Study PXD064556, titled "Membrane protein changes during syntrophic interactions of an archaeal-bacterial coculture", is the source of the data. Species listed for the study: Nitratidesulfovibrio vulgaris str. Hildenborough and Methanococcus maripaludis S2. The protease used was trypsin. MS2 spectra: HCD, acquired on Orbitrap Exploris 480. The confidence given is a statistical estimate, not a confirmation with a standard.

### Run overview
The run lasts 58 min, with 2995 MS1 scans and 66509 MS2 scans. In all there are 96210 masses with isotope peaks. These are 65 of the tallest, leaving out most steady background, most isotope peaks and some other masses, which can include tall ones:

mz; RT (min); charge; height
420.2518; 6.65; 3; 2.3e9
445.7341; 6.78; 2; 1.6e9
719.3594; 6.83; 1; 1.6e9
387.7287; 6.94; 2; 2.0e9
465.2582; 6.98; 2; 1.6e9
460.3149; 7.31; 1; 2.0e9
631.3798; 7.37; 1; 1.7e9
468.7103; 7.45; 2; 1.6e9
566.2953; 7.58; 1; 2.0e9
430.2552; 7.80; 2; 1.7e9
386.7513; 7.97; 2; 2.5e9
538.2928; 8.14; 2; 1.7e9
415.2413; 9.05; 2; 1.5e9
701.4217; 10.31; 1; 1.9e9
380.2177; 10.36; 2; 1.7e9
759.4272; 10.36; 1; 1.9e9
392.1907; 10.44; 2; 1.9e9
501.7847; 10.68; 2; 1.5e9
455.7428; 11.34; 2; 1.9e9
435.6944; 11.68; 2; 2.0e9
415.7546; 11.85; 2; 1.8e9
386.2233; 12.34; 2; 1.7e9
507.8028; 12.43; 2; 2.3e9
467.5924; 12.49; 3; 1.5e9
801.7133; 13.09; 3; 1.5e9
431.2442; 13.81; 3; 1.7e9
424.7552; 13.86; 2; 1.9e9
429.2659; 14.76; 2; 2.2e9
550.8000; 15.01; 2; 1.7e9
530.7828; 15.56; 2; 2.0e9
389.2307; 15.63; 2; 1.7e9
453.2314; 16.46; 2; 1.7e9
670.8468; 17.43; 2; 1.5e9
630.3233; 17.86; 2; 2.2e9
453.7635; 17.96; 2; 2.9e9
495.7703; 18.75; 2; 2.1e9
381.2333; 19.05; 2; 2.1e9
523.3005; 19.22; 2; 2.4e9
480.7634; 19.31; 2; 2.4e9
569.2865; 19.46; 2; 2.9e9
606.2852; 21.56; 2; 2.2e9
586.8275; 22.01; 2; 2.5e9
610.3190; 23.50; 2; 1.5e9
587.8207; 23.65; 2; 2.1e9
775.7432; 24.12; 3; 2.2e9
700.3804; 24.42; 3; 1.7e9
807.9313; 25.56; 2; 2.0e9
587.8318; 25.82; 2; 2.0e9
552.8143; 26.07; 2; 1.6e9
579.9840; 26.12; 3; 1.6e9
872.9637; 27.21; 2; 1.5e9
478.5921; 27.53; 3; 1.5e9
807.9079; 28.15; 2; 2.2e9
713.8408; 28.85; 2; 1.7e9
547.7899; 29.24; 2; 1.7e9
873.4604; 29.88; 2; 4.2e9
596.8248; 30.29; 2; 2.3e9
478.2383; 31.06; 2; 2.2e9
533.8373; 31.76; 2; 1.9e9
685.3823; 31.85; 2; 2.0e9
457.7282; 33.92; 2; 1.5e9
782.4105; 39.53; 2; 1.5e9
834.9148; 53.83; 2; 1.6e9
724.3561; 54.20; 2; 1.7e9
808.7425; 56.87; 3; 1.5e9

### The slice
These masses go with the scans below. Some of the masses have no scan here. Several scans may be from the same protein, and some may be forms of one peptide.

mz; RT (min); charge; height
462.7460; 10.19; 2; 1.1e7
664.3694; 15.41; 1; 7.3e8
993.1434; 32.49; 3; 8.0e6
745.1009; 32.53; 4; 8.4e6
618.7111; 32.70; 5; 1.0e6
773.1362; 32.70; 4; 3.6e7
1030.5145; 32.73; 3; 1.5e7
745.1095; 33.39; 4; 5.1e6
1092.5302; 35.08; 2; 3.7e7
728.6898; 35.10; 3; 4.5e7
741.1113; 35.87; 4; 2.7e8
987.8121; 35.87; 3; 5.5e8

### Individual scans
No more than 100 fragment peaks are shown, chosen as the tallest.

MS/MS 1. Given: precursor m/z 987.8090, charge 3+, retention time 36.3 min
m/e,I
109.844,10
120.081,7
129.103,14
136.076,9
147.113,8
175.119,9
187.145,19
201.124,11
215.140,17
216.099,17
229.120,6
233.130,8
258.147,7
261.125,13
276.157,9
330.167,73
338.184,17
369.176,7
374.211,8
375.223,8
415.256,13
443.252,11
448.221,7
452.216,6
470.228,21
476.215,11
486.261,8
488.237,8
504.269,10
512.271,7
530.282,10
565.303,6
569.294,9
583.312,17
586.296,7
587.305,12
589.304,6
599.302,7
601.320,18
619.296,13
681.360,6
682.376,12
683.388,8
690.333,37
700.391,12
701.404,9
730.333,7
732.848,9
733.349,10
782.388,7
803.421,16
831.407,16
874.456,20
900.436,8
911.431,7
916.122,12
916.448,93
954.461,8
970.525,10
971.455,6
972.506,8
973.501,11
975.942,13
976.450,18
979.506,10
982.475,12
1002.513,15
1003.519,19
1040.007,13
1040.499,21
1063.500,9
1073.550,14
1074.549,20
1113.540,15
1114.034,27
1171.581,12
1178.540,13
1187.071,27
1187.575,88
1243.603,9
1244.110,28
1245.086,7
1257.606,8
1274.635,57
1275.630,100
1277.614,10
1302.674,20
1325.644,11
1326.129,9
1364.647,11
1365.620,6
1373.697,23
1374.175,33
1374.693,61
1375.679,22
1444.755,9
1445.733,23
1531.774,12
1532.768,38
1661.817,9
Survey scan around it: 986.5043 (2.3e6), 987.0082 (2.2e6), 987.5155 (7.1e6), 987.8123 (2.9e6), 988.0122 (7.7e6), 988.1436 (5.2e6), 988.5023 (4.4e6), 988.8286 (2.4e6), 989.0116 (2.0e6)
ID: TNPYIFFKEEEVPGGWDRDITEYR, probability 90%
Protein: Sulfite reductase, dissimilatory-type subunit alpha (dsvA, P45574, Nitratidesulfovibrio vulgaris)
Ion assignments: y1+ at 175.119, y2+ at 338.184, y5+ at 681.360, y12++ at 732.848, y13++ at 782.388, y15++ at 911.431, y16++ at 975.942, y17++ at 1040.007, y18++ at 1113.540, y19++ at 1187.071, y20++ at 1243.603, b2+ at 216.099, b4+ at 476.215, b5+ at 589.304, y19-NH3++ at 1178.540, y22-H2O++ at 1364.647, a4+ at 448.221, Imm-F at 120.081, Imm-Y at 136.076, y12++ iso1 at 733.349, y16++ iso1 at 976.450, y18++ iso1 at 1114.034
Looks chimeric with: TLDISAVSNAQAIADEVEK (2+, m/z 987.51): y1+ at 147.113, b2+ at 215.140, y2+ at 276.157, b3+ at 330.167, y3+ at 375.223, b4+ at 443.252, y4+ at 504.269, b5+ at 530.282, b6+ at 601.320, y5+ at 619.296, y6+ at 690.333, b7+ at 700.391, y7+ at 803.421, y8+ at 874.456, b10+ at 972.506, y9+ at 1002.513, y10+ at 1073.550, y12+ at 1274.635, y13+ at 1373.697, y15+ at 1531.774

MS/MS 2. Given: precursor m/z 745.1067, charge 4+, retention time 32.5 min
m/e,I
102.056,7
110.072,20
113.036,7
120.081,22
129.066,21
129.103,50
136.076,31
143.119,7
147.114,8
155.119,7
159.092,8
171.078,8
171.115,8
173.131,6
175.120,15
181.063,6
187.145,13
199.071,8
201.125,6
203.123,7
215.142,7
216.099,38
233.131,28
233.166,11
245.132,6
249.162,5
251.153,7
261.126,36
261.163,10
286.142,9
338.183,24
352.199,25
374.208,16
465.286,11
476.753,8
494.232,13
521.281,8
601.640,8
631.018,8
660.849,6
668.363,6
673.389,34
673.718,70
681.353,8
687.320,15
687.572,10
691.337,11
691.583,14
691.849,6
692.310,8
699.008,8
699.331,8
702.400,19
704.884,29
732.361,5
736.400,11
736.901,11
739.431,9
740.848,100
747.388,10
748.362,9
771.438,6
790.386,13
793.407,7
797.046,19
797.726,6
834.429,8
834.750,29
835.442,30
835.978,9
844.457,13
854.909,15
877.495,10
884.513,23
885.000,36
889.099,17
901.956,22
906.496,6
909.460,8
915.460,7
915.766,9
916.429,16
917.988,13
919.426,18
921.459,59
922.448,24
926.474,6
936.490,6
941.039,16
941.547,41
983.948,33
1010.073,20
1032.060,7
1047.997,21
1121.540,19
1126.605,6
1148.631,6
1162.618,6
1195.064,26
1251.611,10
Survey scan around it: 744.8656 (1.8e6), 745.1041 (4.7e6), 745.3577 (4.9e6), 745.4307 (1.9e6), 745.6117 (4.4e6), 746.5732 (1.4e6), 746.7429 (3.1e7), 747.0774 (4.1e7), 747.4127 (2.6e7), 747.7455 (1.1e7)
ID: TNPYIFFKEEEVPGGW[+15.9949]DRDITEYR, probability 35%; alternatively TNPYIFFKEEEVP[+15.9949]GGWDRDITEYR, probability 35%
The fragments leave the site open.
Protein: Sulfite reductase, dissimilatory-type subunit alpha (dsvA, P45574, Nitratidesulfovibrio vulgaris), if the peptide is right
Ion assignments (top candidate): y1+ at 175.120, y2+ at 338.183, y5+ at 681.353, y7++ at 476.753, y11++ at 692.310, y12++ at 740.848, y12+++ at 494.232, y13++ at 790.386, y15++ at 919.426, y16++ at 983.948, y17++ at 1047.997, y17+++ at 699.008, y18++ at 1121.540, y19++ at 1195.064, y19+++ at 797.046, y20++ at 1251.611, y20+++ at 834.750, y21+++ at 889.099, y22+++ at 921.459, y22++++ at 691.337, b2+ at 216.099, b15++ at 854.909, b2-NH3+ at 199.071, int. PYI at 374.208, int. PYIF at 521.281, Imm-E at 102.056, Imm-F at 120.081, Imm-Y at 136.076, Imm-W at 159.092, y22++++ iso1 at 691.583

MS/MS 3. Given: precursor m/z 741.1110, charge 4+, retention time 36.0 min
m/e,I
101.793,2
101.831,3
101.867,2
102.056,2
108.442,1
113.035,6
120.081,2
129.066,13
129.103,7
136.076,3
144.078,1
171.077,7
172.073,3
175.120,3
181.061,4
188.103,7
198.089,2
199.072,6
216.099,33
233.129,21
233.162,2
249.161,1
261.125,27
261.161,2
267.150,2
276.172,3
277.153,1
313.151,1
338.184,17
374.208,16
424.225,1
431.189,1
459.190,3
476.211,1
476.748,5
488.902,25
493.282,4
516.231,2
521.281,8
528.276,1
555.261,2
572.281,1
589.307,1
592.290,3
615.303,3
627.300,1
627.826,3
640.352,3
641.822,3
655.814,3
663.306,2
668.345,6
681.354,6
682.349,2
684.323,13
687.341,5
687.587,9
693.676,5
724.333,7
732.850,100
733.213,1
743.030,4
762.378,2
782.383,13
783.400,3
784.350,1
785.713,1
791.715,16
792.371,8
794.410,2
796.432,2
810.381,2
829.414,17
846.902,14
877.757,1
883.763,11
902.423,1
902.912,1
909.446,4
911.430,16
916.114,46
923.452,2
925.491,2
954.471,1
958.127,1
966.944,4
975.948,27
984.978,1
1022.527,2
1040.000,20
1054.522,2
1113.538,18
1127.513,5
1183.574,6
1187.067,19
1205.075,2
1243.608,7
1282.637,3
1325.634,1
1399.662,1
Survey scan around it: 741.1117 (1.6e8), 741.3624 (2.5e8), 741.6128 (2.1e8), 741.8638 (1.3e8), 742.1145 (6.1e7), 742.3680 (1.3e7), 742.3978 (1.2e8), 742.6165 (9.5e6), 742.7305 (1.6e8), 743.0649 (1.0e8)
Same neutral mass as scan 1, in a different charge state and at about the same time. The peaks in common include that scan's y12++, y13++, y15++, y16++, y17++, y18++, y19++ and y20++.
ID: TNPYIFFKEEEVPGGWDRDITEYR, probability 99%
Protein: Sulfite reductase, dissimilatory-type subunit alpha (dsvA, P45574, Nitratidesulfovibrio vulgaris)
Ion assignments: y1+ at 175.120, y2+ at 338.184, y5+ at 681.354, y7++ at 476.748, y9++ at 627.300, y10++ at 655.814, y11++ at 684.323, y12++ at 732.850, y12+++ at 488.902, y13++ at 782.383, y14++ at 846.902, y15++ at 911.430, y16++ at 975.948, y17++ at 1040.000, y18++ at 1113.538, y19++ at 1187.067, y19+++ at 791.715, y20++ at 1243.608, y20+++ at 829.414, y21+++ at 883.763, y22+++ at 916.114, y22++++ at 687.341, b2+ at 216.099, b3+ at 313.151, b4+ at 476.211, b5+ at 589.307, y12-NH3++ at 724.333, y15-H2O++ at 902.423, y15-NH3++ at 902.912, y16-H2O++ at 966.944, b2-H2O+ at 198.089, b2-NH3+ at 199.072, b4-NH3+ at 459.190, b5-NH3+ at 572.281, a2+ at 188.103, int. PY-CO at 233.129, int. YI-CO at 249.161, int. PY at 261.125, int. IF at 261.161, int. FK at 276.172, int. YI at 277.153, int. PYI at 374.208, int. YIF at 424.225, int. KEEE at 516.231, int. PYIF at 521.281, int. PYIFF at 668.345, Imm-E at 102.056, Imm-F at 120.081, Imm-Y at 136.076, y22++++ iso1 at 687.587

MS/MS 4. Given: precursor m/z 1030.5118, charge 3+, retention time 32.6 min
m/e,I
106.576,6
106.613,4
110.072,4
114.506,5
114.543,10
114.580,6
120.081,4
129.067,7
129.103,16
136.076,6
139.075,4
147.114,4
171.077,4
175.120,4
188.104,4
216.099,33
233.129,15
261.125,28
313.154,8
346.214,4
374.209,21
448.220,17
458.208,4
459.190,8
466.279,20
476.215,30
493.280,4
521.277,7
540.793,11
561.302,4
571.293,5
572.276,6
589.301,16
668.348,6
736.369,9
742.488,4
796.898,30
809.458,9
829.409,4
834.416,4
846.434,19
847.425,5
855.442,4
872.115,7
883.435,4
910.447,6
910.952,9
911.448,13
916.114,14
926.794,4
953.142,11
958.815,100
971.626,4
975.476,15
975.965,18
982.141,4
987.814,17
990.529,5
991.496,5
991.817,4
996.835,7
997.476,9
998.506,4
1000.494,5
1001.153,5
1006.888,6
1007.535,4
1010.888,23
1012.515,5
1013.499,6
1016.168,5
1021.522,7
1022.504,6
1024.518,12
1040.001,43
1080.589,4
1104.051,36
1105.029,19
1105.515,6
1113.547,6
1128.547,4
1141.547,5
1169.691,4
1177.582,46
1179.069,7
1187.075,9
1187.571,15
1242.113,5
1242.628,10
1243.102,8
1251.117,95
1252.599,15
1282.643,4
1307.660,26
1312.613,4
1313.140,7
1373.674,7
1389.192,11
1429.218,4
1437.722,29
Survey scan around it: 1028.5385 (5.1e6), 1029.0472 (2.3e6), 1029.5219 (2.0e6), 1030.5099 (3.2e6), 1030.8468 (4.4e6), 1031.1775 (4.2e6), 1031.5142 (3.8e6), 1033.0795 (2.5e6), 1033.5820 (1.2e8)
Against scan 3, this peptide measures about 128.10 Da heavier. The peaks in common include that scan's b2+, b3+, b4+ and b5+. Moved by the same mass, divided by the ion's charge: scan 3's y2+ to 466.279 (y3+ here), y5+ to 809.458 (y6+ here), y7++ to 540.793 (y8++ here), y12++ to 796.898 (y13++ here), y13++ to 846.434 (y14++ here).
ID: TNPYIFFKEEEVPGGWDRDITEYRK, probability 99%
Protein: Sulfite reductase, dissimilatory-type subunit alpha (dsvA, P45574, Nitratidesulfovibrio vulgaris)
Ion assignments: y1+ at 147.114, y3+ at 466.279, y6+ at 809.458, y8+ at 1080.589, y8++ at 540.793, y13++ at 796.898, y14++ at 846.434, y15++ at 910.952, y16++ at 975.476, y17++ at 1040.001, y18++ at 1104.051, y19++ at 1177.582, y20++ at 1251.117, y21++ at 1307.660, y22++ at 1389.192, y23++ at 1437.722, y23+++ at 958.815, y24+++ at 996.835, b2+ at 216.099, b3+ at 313.154, b4+ at 476.215, b5+ at 589.301, b6+ at 736.369, b7+ at 883.435, b22++ at 1312.613, y1-H2O+ at 129.103, y20-H2O++ at 1242.113, y23-NH3++ at 1429.218, b4-H2O+ at 458.208, b4-NH3+ at 459.190, b5-H2O+ at 571.293, b5-NH3+ at 572.276, b10-NH3+ at 1252.599, a2+ at 188.104, a4+ at 448.220, a5+ at 561.302, a7+ at 855.442, parent-H2O+++ at 1024.518, int. PY-CO at 233.129, int. PY at 261.125, int. PYI at 374.209, int. PYIF at 521.277, int. PYIFF at 668.348, Imm-F at 120.081, Imm-Y at 136.076, y15++ iso1 at 911.448

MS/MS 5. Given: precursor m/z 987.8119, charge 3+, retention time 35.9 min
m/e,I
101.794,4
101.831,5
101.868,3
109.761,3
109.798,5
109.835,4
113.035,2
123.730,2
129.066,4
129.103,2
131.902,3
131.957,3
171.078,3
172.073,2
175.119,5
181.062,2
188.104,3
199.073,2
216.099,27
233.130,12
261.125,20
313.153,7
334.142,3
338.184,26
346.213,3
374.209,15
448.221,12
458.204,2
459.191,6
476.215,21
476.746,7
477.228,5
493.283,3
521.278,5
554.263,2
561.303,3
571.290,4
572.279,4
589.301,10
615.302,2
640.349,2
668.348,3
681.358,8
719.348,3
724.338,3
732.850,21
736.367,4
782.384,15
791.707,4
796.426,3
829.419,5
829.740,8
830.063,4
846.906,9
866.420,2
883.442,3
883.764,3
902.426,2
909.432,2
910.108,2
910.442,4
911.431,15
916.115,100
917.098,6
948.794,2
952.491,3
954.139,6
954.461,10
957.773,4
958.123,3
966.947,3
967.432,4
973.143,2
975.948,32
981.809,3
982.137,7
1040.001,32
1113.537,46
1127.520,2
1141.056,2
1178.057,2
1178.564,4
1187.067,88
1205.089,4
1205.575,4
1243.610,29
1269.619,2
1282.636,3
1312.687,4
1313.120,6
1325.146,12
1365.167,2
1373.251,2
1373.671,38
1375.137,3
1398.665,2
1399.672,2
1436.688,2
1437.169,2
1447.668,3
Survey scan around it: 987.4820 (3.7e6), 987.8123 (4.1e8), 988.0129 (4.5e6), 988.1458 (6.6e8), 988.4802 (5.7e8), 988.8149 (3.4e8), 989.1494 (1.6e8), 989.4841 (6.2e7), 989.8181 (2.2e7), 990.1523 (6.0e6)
The same neutral mass as scan 3, in a different charge state and at about the same time. The peaks in common include scan 3's y15++, y16++, y17++, y18++, y19++, y20++, y21+++ and y22+++.
ID: TNPYIFFKEEEVPGGWDRDITEYR, probability 99%
Protein: Sulfite reductase, dissimilatory-type subunit alpha (dsvA, P45574, Nitratidesulfovibrio vulgaris)
Ion assignments: y1+ at 175.119, y2+ at 338.184, y5+ at 681.358, y7+ at 952.491, y7++ at 476.746, y12++ at 732.850, y13++ at 782.384, y14++ at 846.906, y15++ at 911.431, y16++ at 975.948, y17++ at 1040.001, y18++ at 1113.537, y19++ at 1187.067, y20++ at 1243.610, y21++ at 1325.146, y21+++ at 883.764, y22++ at 1373.671, y22+++ at 916.115, b2+ at 216.099, b3+ at 313.153, b4+ at 476.215, b5+ at 589.301, b6+ at 736.367, b7+ at 883.442, b10+ at 1269.619, b11+ at 1398.665, y12-NH3+ at 1447.668, y12-NH3++ at 724.338, y15-H2O++ at 902.426, y16-H2O++ at 966.947, y16-NH3++ at 967.432, y19-H2O++ at 1178.057, y19-NH3++ at 1178.564, y22-NH3++ at 1365.167, b2-NH3+ at 199.073, b4-H2O+ at 458.204, b4-NH3+ at 459.191, b5-H2O+ at 571.290, b5-NH3+ at 572.279, b6-NH3+ at 719.348, b7-NH3+ at 866.420, a2+ at 188.104, a4+ at 448.221, a5+ at 561.303, parent-H2O+++ at 981.809, parent-NH3+++ at 982.137, int. PY-CO at 233.130, int. PY at 261.125, int. PYI at 374.209, int. PYIF at 521.278, int. PYIFF at 668.348, b11+ iso1 at 1399.672

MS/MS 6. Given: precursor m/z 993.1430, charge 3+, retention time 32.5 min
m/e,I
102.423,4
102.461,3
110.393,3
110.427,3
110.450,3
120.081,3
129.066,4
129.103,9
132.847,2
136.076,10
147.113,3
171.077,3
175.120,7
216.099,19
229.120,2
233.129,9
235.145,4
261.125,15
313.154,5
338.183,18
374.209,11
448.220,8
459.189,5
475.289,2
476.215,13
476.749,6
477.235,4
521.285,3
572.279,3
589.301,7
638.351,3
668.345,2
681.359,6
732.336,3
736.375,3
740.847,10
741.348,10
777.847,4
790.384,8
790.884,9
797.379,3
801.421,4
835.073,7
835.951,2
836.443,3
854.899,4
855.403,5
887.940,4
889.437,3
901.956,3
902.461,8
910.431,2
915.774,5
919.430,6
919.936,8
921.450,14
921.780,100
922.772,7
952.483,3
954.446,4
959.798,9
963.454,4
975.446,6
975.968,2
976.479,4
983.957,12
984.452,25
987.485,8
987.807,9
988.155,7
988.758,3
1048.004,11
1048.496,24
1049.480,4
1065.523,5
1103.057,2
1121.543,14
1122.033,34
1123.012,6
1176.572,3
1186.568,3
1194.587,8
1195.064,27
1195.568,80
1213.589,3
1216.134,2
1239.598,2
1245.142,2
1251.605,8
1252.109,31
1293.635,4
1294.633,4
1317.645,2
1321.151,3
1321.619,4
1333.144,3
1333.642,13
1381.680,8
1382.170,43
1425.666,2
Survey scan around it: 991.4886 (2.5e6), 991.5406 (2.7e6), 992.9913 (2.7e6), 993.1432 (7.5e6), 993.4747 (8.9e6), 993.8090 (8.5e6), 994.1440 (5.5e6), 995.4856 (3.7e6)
Relative to scan 3, this peptide measures about 15.99 Da heavier. The peaks in common include that scan's b2+, b3+, b4+, b5+, y1+, y2+, y5+ and y7++. Moved by the same mass, divided by the ion's charge: scan 3's y12++ to 740.847, y13++ to 790.384, y14++ to 854.899, y15++ to 919.430, y16++ to 983.957.
ID: TNPYIFFKEEEVP[+15.9949]GGWDRDITEYR, probability 55%; alternatively TNPYIFFKEEEVPGGW[+15.9949]DRDITEYR, probability 20%
The fragments leave the site open.
Protein: Sulfite reductase, dissimilatory-type subunit alpha (dsvA, P45574, Nitratidesulfovibrio vulgaris), if the peptide is right
Ion assignments (top candidate): y1+ at 175.120, y2+ at 338.183, y5+ at 681.359, y7+ at 952.483, y7++ at 476.749, y12++ at 740.847, y13++ at 790.384, y14++ at 854.899, y15++ at 919.430, y16++ at 983.957, y17++ at 1048.004, y18++ at 1121.543, y19++ at 1195.064, y20++ at 1251.605, y21++ at 1333.144, y22++ at 1381.680, y22+++ at 921.450, b2+ at 216.099, b3+ at 313.154, b4+ at 476.215, b5+ at 589.301, b6+ at 736.375, y12-NH3++ at 732.336, y15-H2O++ at 910.431, y16-NH3++ at 975.446, y19-NH3++ at 1186.568, b4-NH3+ at 459.189, b5-NH3+ at 572.279, b13-NH3++ at 797.379, a4+ at 448.220, parent-NH3+++ at 987.485, int. PYI at 374.209, int. PYIFF at 668.345, Imm-F at 120.081, Imm-Y at 136.076, y12++ iso1 at 741.348, y13++ iso1 at 790.884, y14++ iso1 at 855.403, y15++ iso1 at 919.936, y16++ iso1 at 984.452, y17++ iso1 at 1048.496

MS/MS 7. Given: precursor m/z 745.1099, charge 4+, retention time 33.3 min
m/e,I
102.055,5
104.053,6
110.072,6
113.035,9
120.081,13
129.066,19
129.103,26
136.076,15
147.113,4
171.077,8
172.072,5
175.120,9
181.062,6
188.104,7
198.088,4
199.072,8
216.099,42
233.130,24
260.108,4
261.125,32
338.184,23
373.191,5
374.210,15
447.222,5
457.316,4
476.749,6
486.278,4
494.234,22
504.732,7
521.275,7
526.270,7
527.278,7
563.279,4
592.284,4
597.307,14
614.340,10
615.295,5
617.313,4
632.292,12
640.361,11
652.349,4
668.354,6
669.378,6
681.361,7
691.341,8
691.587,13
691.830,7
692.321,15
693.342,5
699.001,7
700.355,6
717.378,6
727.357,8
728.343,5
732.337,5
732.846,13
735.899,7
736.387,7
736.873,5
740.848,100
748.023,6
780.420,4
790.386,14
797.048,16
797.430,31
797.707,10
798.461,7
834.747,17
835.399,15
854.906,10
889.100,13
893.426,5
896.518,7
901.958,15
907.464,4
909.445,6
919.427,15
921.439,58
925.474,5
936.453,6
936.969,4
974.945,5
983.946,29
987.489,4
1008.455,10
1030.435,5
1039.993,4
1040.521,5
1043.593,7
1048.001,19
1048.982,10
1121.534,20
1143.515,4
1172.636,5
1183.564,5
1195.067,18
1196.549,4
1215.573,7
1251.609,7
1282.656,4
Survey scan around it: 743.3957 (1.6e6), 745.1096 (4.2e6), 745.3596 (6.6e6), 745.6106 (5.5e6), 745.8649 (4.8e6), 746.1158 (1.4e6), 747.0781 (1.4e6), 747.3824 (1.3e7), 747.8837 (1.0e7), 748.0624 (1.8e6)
Relative to scan 3, the neutral mass is about 16.00 Da heavier. Recurring here: scan 3's b2+, y1+, y2+, y5+ and y7++. Moved by the same mass, divided by the ion's charge: that scan's y11++ to 692.321, y12++ to 740.848, y12+++ to 494.234, y13++ to 790.386, y15++ to 919.427.
ID: TNPYIFFKEEEVPGGW[+15.9949]DRDITEYR, probability 60%; alternatively TNPYIFFKEEEVP[+15.9949]GGWDRDITEYR, probability 10%
The fragments leave the site open.
Protein: Sulfite reductase, dissimilatory-type subunit alpha (dsvA, P45574, Nitratidesulfovibrio vulgaris), if the peptide is right
Ion assignments (top candidate): y1+ at 175.120, y2+ at 338.184, y5+ at 681.361, y7++ at 476.749, y11++ at 692.321, y12++ at 740.848, y12+++ at 494.234, y13++ at 790.386, y15++ at 919.427, y16++ at 983.946, y17++ at 1048.001, y17+++ at 699.001, y18++ at 1121.534, y18+++ at 748.023, y19++ at 1195.067, y19+++ at 797.048, y20++ at 1251.609, y20+++ at 834.747, y21+++ at 889.100, y22+++ at 921.439, y22++++ at 691.341, b2+ at 216.099, y12-NH3++ at 732.337, y16-H2O++ at 974.945, b2-H2O+ at 198.088, b2-NH3+ at 199.072, a2+ at 188.104, int. PY-CO at 233.130, int. PY at 261.125, int. PYI at 374.210, Imm-E at 102.055, Imm-F at 120.081, Imm-Y at 136.076, y22++++ iso1 at 691.587

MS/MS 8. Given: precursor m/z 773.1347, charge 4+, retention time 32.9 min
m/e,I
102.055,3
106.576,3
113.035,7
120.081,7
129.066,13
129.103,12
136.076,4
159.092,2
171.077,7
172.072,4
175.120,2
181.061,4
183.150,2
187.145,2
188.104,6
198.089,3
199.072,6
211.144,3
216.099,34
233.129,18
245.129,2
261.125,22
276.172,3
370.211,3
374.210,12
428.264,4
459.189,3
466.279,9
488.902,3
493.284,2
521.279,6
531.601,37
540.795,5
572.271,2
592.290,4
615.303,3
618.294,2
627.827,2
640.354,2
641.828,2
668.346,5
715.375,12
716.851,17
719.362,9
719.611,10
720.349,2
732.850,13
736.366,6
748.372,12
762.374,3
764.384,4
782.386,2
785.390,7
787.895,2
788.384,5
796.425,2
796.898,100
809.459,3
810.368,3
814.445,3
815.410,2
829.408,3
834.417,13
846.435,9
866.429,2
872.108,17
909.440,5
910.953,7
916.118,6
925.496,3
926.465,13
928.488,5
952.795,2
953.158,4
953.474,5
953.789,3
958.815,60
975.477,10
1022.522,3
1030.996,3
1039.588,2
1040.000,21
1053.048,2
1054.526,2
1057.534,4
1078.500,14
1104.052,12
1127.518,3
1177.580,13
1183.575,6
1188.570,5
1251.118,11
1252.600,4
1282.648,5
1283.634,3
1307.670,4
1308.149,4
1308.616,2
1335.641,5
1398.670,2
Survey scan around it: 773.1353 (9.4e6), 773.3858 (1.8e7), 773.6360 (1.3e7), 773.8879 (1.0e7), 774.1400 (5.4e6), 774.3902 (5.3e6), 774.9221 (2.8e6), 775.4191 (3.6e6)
The same neutral mass as scan 4, in a different charge state and at about the same time. Recurring here: that scan's y15++, y16++, y17++, y18++, y19++, y20++, y21++ and y23+++.
ID: TNPYIFFKEEEVPGGWDRDITEYRK, probability 99%
Protein: Sulfite reductase, dissimilatory-type subunit alpha (dsvA, P45574, Nitratidesulfovibrio vulgaris)
Ion assignments: y3+ at 466.279, y6+ at 809.459, y8++ at 540.795, y12++ at 748.372, y13++ at 796.898, y13+++ at 531.601, y14++ at 846.435, y15++ at 910.953, y16++ at 975.477, y17++ at 1040.000, y18++ at 1104.052, y19++ at 1177.580, y19+++ at 785.390, y20++ at 1251.118, y20+++ at 834.417, y21++ at 1307.670, y21+++ at 872.108, y22+++ at 926.465, y23+++ at 958.815, y23++++ at 719.362, b2+ at 216.099, b6+ at 736.366, b11+ at 1398.670, y1-H2O+ at 129.103, y13-H2O++ at 787.895, y13-NH3++ at 788.384, y17-H2O++ at 1030.996, b2-H2O+ at 198.089, b2-NH3+ at 199.072, b4-NH3+ at 459.189, b5-NH3+ at 572.271, b10-NH3+ at 1252.600, b20-H2O++ at 1188.570, a2+ at 188.104, int. PY-CO at 233.129, int. PY at 261.125, int. FK at 276.172, int. PYI at 374.210, int. PYIF at 521.279, int. PYIFF at 668.346, Imm-E at 102.055, Imm-F at 120.081, Imm-Y at 136.076, Imm-W at 159.092, y23++++ iso1 at 719.611

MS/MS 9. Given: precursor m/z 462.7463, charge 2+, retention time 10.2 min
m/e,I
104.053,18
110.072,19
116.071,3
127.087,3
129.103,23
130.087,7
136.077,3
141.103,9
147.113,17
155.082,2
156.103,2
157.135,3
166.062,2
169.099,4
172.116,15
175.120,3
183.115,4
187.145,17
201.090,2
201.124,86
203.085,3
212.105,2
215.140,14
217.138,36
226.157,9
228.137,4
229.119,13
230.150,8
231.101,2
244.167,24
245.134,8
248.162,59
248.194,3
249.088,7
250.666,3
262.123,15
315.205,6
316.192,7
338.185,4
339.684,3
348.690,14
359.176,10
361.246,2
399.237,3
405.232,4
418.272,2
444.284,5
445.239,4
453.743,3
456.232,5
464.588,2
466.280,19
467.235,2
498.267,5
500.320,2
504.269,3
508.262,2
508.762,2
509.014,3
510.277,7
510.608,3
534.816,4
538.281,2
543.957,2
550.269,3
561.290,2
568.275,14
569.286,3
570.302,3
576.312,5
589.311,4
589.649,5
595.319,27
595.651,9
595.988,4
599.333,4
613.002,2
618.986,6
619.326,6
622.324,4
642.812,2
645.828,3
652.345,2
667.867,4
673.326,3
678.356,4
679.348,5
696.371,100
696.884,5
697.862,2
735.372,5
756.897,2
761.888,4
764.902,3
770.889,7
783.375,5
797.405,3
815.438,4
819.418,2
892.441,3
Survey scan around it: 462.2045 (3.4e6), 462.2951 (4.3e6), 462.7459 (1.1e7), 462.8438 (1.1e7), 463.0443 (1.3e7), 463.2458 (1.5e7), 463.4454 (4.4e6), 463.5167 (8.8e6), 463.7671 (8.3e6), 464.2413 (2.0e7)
ID: DITEYRK, probability 80%
Protein: Sulfite reductase, dissimilatory-type subunit alpha (dsvA, P45574, Nitratidesulfovibrio vulgaris), if the peptide is right
Ion assignments: y1+ at 147.113, y3+ at 466.280, y4+ at 595.319, y5+ at 696.371, y5++ at 348.690, y6++ at 405.232, b2+ at 229.119, y1-H2O+ at 129.103, y1-NH3+ at 130.087, y5-H2O+ at 678.356, y5-NH3+ at 679.348, y5-H2O++ at 339.684, a2+ at 201.124, parent-H2O++ at 453.743, Imm-Y at 136.077
Looks chimeric with: MINPAGPTHGHEIRPSDGKAPK (5+, m/z 462.84): y2+ at 244.167, b2+ at 245.134, y3+ at 315.205, b3+ at 359.176, b4+ at 456.232, y5+ at 500.320

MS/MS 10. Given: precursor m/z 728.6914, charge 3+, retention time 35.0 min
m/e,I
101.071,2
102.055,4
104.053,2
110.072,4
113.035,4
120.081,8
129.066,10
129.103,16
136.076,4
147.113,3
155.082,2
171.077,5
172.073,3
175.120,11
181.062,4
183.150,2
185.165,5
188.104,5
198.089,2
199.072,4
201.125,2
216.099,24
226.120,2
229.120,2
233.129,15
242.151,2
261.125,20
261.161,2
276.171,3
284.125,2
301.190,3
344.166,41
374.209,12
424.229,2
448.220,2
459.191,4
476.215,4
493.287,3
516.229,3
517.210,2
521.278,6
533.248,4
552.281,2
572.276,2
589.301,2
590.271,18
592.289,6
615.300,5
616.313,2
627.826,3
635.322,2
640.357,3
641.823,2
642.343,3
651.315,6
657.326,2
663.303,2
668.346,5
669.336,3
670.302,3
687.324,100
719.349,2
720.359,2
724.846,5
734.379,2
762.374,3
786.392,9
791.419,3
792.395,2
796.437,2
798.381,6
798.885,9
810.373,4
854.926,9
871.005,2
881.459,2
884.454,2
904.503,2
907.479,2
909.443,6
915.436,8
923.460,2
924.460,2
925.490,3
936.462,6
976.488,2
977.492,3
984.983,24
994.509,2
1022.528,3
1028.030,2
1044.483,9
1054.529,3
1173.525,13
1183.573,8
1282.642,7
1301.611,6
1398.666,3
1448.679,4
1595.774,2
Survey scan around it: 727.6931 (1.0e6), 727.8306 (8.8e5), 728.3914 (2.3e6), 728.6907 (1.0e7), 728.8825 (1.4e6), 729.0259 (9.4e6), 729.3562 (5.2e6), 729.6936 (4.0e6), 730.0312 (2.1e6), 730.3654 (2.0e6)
Against scan 1, this peptide measures about 777.35 Da lighter. Recurring here: scan 1's b2+, b4+, b5+ and y1+. Moved by the same mass, divided by the ion's charge: scan 1's y12++ to 344.166 (y6++ here), y17++ to 651.315 (y11++ here), y19++ to 798.381 (y13++ here).
ID: TNPYIFFKEEEVPGGWDR, probability 99%
Protein: Sulfite reductase, dissimilatory-type subunit alpha (dsvA, P45574, Nitratidesulfovibrio vulgaris)
Ion assignments: y1+ at 175.120, y4+ at 533.248, y5+ at 590.271, y6+ at 687.324, y6++ at 344.166, y7+ at 786.392, y8+ at 915.436, y9+ at 1044.483, y10+ at 1173.525, y11+ at 1301.611, y11++ at 651.315, y12+ at 1448.679, y12++ at 724.846, y13++ at 798.381, y15++ at 936.462, y16++ at 984.983, b2+ at 216.099, b4+ at 476.215, b5+ at 589.301, b11+ at 1398.666, b15++ at 854.926, y6-NH3+ at 670.302, b2-H2O+ at 198.089, b2-NH3+ at 199.072, b4-NH3+ at 459.191, b5-NH3+ at 572.276, b6-NH3+ at 719.349, b8-NH3+ at 994.509, a2+ at 188.104, a4+ at 448.220, int. PG at 155.082, int. EV-CO at 201.125, int. EV at 229.120, int. PY-CO at 233.129, int. PY at 261.125, int. IF at 261.161, int. FK at 276.171, int. PYI at 374.209, int. KEEE at 516.229, int. PYIF at 521.278, int. FFKE at 552.281, int. PYIFF at 668.346, Imm-E at 102.055, Imm-F at 120.081, Imm-Y at 136.076, y13++ iso1 at 798.885

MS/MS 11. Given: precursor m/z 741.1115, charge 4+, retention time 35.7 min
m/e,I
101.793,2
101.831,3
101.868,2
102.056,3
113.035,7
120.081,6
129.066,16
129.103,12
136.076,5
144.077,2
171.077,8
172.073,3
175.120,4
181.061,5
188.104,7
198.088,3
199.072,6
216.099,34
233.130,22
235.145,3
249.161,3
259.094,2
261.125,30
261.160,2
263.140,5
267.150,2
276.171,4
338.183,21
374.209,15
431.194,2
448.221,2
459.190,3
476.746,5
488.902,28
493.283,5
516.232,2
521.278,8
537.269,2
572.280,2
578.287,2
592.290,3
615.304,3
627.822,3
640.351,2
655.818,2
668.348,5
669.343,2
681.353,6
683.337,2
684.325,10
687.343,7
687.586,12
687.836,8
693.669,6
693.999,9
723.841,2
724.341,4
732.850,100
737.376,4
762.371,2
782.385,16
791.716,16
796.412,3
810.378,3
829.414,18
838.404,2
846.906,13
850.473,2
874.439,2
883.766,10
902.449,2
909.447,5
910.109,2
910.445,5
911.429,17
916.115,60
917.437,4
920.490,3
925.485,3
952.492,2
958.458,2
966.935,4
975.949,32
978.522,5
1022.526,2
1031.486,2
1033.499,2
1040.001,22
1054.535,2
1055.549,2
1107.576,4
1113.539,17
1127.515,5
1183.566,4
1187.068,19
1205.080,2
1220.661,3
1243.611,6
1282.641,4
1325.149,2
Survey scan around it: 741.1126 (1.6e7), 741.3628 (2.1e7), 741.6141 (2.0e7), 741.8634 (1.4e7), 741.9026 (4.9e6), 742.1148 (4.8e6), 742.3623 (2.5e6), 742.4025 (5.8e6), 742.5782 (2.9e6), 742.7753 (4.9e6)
The same precursor as scan 3 and at about the same time. The peaks in common include scan 3's y18++, y19++, y19+++, y20++, y20+++, y21+++, y22+++ and y22++++.
ID: TNPYIFFKEEEVPGGWDRDITEYR, probability 99%
Protein: Sulfite reductase, dissimilatory-type subunit alpha (dsvA, P45574, Nitratidesulfovibrio vulgaris)
Ion assignments: y1+ at 175.120, y2+ at 338.183, y5+ at 681.353, y7+ at 952.492, y7++ at 476.746, y10++ at 655.818, y11++ at 684.325, y12++ at 732.850, y12+++ at 488.902, y13++ at 782.385, y14++ at 846.906, y15++ at 911.429, y16++ at 975.949, y17++ at 1040.001, y17+++ at 693.669, y18++ at 1113.539, y19++ at 1187.068, y19+++ at 791.716, y20++ at 1243.611, y20+++ at 829.414, y21++ at 1325.149, y21+++ at 883.766, y22+++ at 916.115, y22++++ at 687.343, b2+ at 216.099, y12-H2O++ at 723.841, y12-NH3++ at 724.341, y14-NH3++ at 838.404, y16-H2O++ at 966.935, y17-NH3++ at 1031.486, b2-H2O+ at 198.088, b2-NH3+ at 199.072, b4-NH3+ at 459.190, b5-NH3+ at 572.280, a2+ at 188.104, int. PY-CO at 233.130, int. EE at 259.094, int. PY at 261.125, int. IF at 261.160, int. FK at 276.171, int. PYI at 374.209, int. KEEE at 516.232, int. PYIF at 521.278, int. PYIFF at 668.348, Imm-E at 102.056, Imm-F at 120.081, Imm-Y at 136.076, y17+++ iso1 at 693.999
Looks chimeric with: YVIEGALSIKDQF (2+, m/z 741.90): b2+ at 263.140, y4+ at 537.269, y7+ at 850.473, y10+ at 1107.576, y11+ at 1220.661

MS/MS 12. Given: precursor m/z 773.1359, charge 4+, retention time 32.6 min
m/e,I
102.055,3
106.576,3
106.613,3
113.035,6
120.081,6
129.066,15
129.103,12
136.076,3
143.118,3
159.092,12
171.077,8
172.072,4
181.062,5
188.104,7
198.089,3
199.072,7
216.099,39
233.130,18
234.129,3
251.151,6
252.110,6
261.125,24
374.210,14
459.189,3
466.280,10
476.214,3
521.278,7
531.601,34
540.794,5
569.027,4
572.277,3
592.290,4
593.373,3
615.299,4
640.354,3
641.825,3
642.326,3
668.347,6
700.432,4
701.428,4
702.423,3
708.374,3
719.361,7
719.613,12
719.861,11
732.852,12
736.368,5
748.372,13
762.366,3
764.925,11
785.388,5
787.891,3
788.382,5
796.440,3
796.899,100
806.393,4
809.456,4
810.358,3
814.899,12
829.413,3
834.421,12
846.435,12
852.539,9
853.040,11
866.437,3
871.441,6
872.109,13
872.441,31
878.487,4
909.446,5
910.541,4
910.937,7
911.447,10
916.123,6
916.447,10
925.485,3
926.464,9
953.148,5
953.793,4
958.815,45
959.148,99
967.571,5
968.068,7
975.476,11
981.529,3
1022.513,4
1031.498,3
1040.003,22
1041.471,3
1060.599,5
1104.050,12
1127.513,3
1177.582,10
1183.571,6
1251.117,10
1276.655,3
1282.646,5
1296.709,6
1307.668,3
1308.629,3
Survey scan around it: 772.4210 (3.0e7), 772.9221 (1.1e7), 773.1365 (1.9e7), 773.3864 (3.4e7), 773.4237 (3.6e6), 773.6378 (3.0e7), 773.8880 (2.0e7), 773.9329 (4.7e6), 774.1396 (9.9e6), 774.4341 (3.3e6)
The same neutral mass as scan 4, at another charge and at about the same time. The peaks in common include scan 4's y14++, y16++, y17++, y18++, y19++, y20++, y21++ and y23+++.
ID: TNPYIFFKEEEVPGGWDRDITEYRK, probability 99%
Protein: Sulfite reductase, dissimilatory-type subunit alpha (dsvA, P45574, Nitratidesulfovibrio vulgaris)
Ion assignments: y3+ at 466.280, y6+ at 809.456, y8++ at 540.794, y11++ at 719.861, y12++ at 748.372, y13++ at 796.899, y13+++ at 531.601, y14++ at 846.435, y16++ at 975.476, y17++ at 1040.003, y18++ at 1104.050, y19++ at 1177.582, y19+++ at 785.388, y20++ at 1251.117, y20+++ at 834.421, y21++ at 1307.668, y21+++ at 872.109, y22+++ at 926.464, y23+++ at 958.815, y23++++ at 719.361, b2+ at 216.099, b4+ at 476.214, b6+ at 736.368, y1-H2O+ at 129.103, y13-H2O++ at 787.891, y13-NH3++ at 788.382, b2-H2O+ at 198.089, b2-NH3+ at 199.072, b4-NH3+ at 459.189, b5-NH3+ at 572.277, a2+ at 188.104, a6+ at 708.374, int. PY-CO at 233.130, int. PY at 261.125, int. PYI at 374.210, int. PYIF at 521.278, int. PYIFF at 668.347, int. PYIFFK at 796.440, Imm-E at 102.055, Imm-F at 120.081, Imm-Y at 136.076, Imm-W at 159.092, y23++++ iso1 at 719.613, y21+++ iso1 at 872.441, y23+++ iso1 at 959.148

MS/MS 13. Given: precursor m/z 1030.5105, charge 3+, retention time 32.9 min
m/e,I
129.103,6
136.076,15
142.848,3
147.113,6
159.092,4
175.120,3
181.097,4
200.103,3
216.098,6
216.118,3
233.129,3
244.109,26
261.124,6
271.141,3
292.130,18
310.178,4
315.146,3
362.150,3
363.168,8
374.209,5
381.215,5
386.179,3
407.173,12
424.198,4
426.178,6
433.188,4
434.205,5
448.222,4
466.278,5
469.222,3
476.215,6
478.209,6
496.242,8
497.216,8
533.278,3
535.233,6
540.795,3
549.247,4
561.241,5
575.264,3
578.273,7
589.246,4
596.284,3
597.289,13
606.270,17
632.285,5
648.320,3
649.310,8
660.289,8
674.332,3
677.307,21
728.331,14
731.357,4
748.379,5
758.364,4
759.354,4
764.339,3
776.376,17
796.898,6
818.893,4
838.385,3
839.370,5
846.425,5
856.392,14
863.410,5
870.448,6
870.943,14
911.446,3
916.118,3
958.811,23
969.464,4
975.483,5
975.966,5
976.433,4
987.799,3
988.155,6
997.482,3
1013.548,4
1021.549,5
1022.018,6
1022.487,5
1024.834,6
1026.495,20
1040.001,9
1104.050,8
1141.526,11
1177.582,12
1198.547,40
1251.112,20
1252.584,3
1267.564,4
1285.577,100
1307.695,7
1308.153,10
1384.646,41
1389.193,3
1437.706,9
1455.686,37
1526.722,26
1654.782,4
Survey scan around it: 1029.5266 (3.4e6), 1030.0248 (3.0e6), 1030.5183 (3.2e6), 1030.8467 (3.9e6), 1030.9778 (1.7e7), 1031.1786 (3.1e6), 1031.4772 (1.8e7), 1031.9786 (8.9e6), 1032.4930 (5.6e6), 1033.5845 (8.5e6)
The same neutral mass as scan 8, in a different charge state and at about the same time. Shared peaks include that scan's y13++, y14++, y16++, y17++, y18++, y19++, y20++ and y23+++.
ID: TNPYIFFKEEEVPGGWDRDITEYRK, probability 99%
Protein: Sulfite reductase, dissimilatory-type subunit alpha (dsvA, P45574, Nitratidesulfovibrio vulgaris)
Ion assignments: y1+ at 147.113, y3+ at 466.278, y8++ at 540.795, y12++ at 748.379, y13++ at 796.898, y14++ at 846.425, y16++ at 975.483, y17++ at 1040.001, y18++ at 1104.050, y19++ at 1177.582, y20++ at 1251.112, y22++ at 1389.193, y23++ at 1437.706, y23+++ at 958.811, b2+ at 216.098, b4+ at 476.215, y1-H2O+ at 129.103, b10-NH3+ at 1252.584, a4+ at 448.222, parent-NH3+++ at 1024.834, Imm-Y at 136.076, Imm-W at 159.092
Looks chimeric with: GWYQAAVSGDGIQMTDAYK (2+, m/z 1030.97): b2+ at 244.109, y2+ at 310.178, y3+ at 381.215, b3+ at 407.173, y4+ at 496.242, b4+ at 535.233, y5+ at 597.289, b5+ at 606.270, b6+ at 677.307, y6+ at 728.331, b7+ at 776.376, y7+ at 856.392, b8+ at 863.410, y9+ at 1026.495, y10+ at 1141.526, y11+ at 1198.547, y12+ at 1285.577, y13+ at 1384.646, y14+ at 1455.686, y15+ at 1526.722, y16+ at 1654.782

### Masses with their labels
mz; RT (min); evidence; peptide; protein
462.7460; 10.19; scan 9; DITEYRK (uncertain); dsvA, if the peptide is right
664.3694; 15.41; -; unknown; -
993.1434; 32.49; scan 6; TNPYIFFKEEEVP[+15.9949]GGWDRDITEYR (uncertain); dsvA, if the peptide is right
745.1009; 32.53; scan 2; TNPYIFFKEEEVPGGW[+15.9949]DRDITEYR (only a guess); dsvA, if the peptide is right
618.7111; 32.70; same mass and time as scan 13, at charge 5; TNPYIFFKEEEVPGGWDRDITEYRK; dsvA
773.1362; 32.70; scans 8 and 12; TNPYIFFKEEEVPGGWDRDITEYRK; dsvA
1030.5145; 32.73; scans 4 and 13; TNPYIFFKEEEVPGGWDRDITEYRK; dsvA
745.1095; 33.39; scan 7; TNPYIFFKEEEVPGGW[+15.9949]DRDITEYR (uncertain); dsvA, if the peptide is right
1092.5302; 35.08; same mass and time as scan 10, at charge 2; TNPYIFFKEEEVPGGWDR; dsvA
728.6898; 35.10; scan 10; TNPYIFFKEEEVPGGWDR; dsvA
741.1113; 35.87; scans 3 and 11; TNPYIFFKEEEVPGGWDRDITEYR; dsvA
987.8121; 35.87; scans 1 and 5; TNPYIFFKEEEVPGGWDRDITEYR; dsvA

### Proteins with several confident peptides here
- Scans 1, 3, 4, 5, 8, 10, 11, 12 and 13: 3 peptides of Sulfite reductase, dissimilatory-type subunit alpha (dsvA, P45574, Nitratidesulfovibrio vulgaris). These scans cover residues 409-433 of its 437 residues. Scans 2, 6, 7 and 9 may belong here too.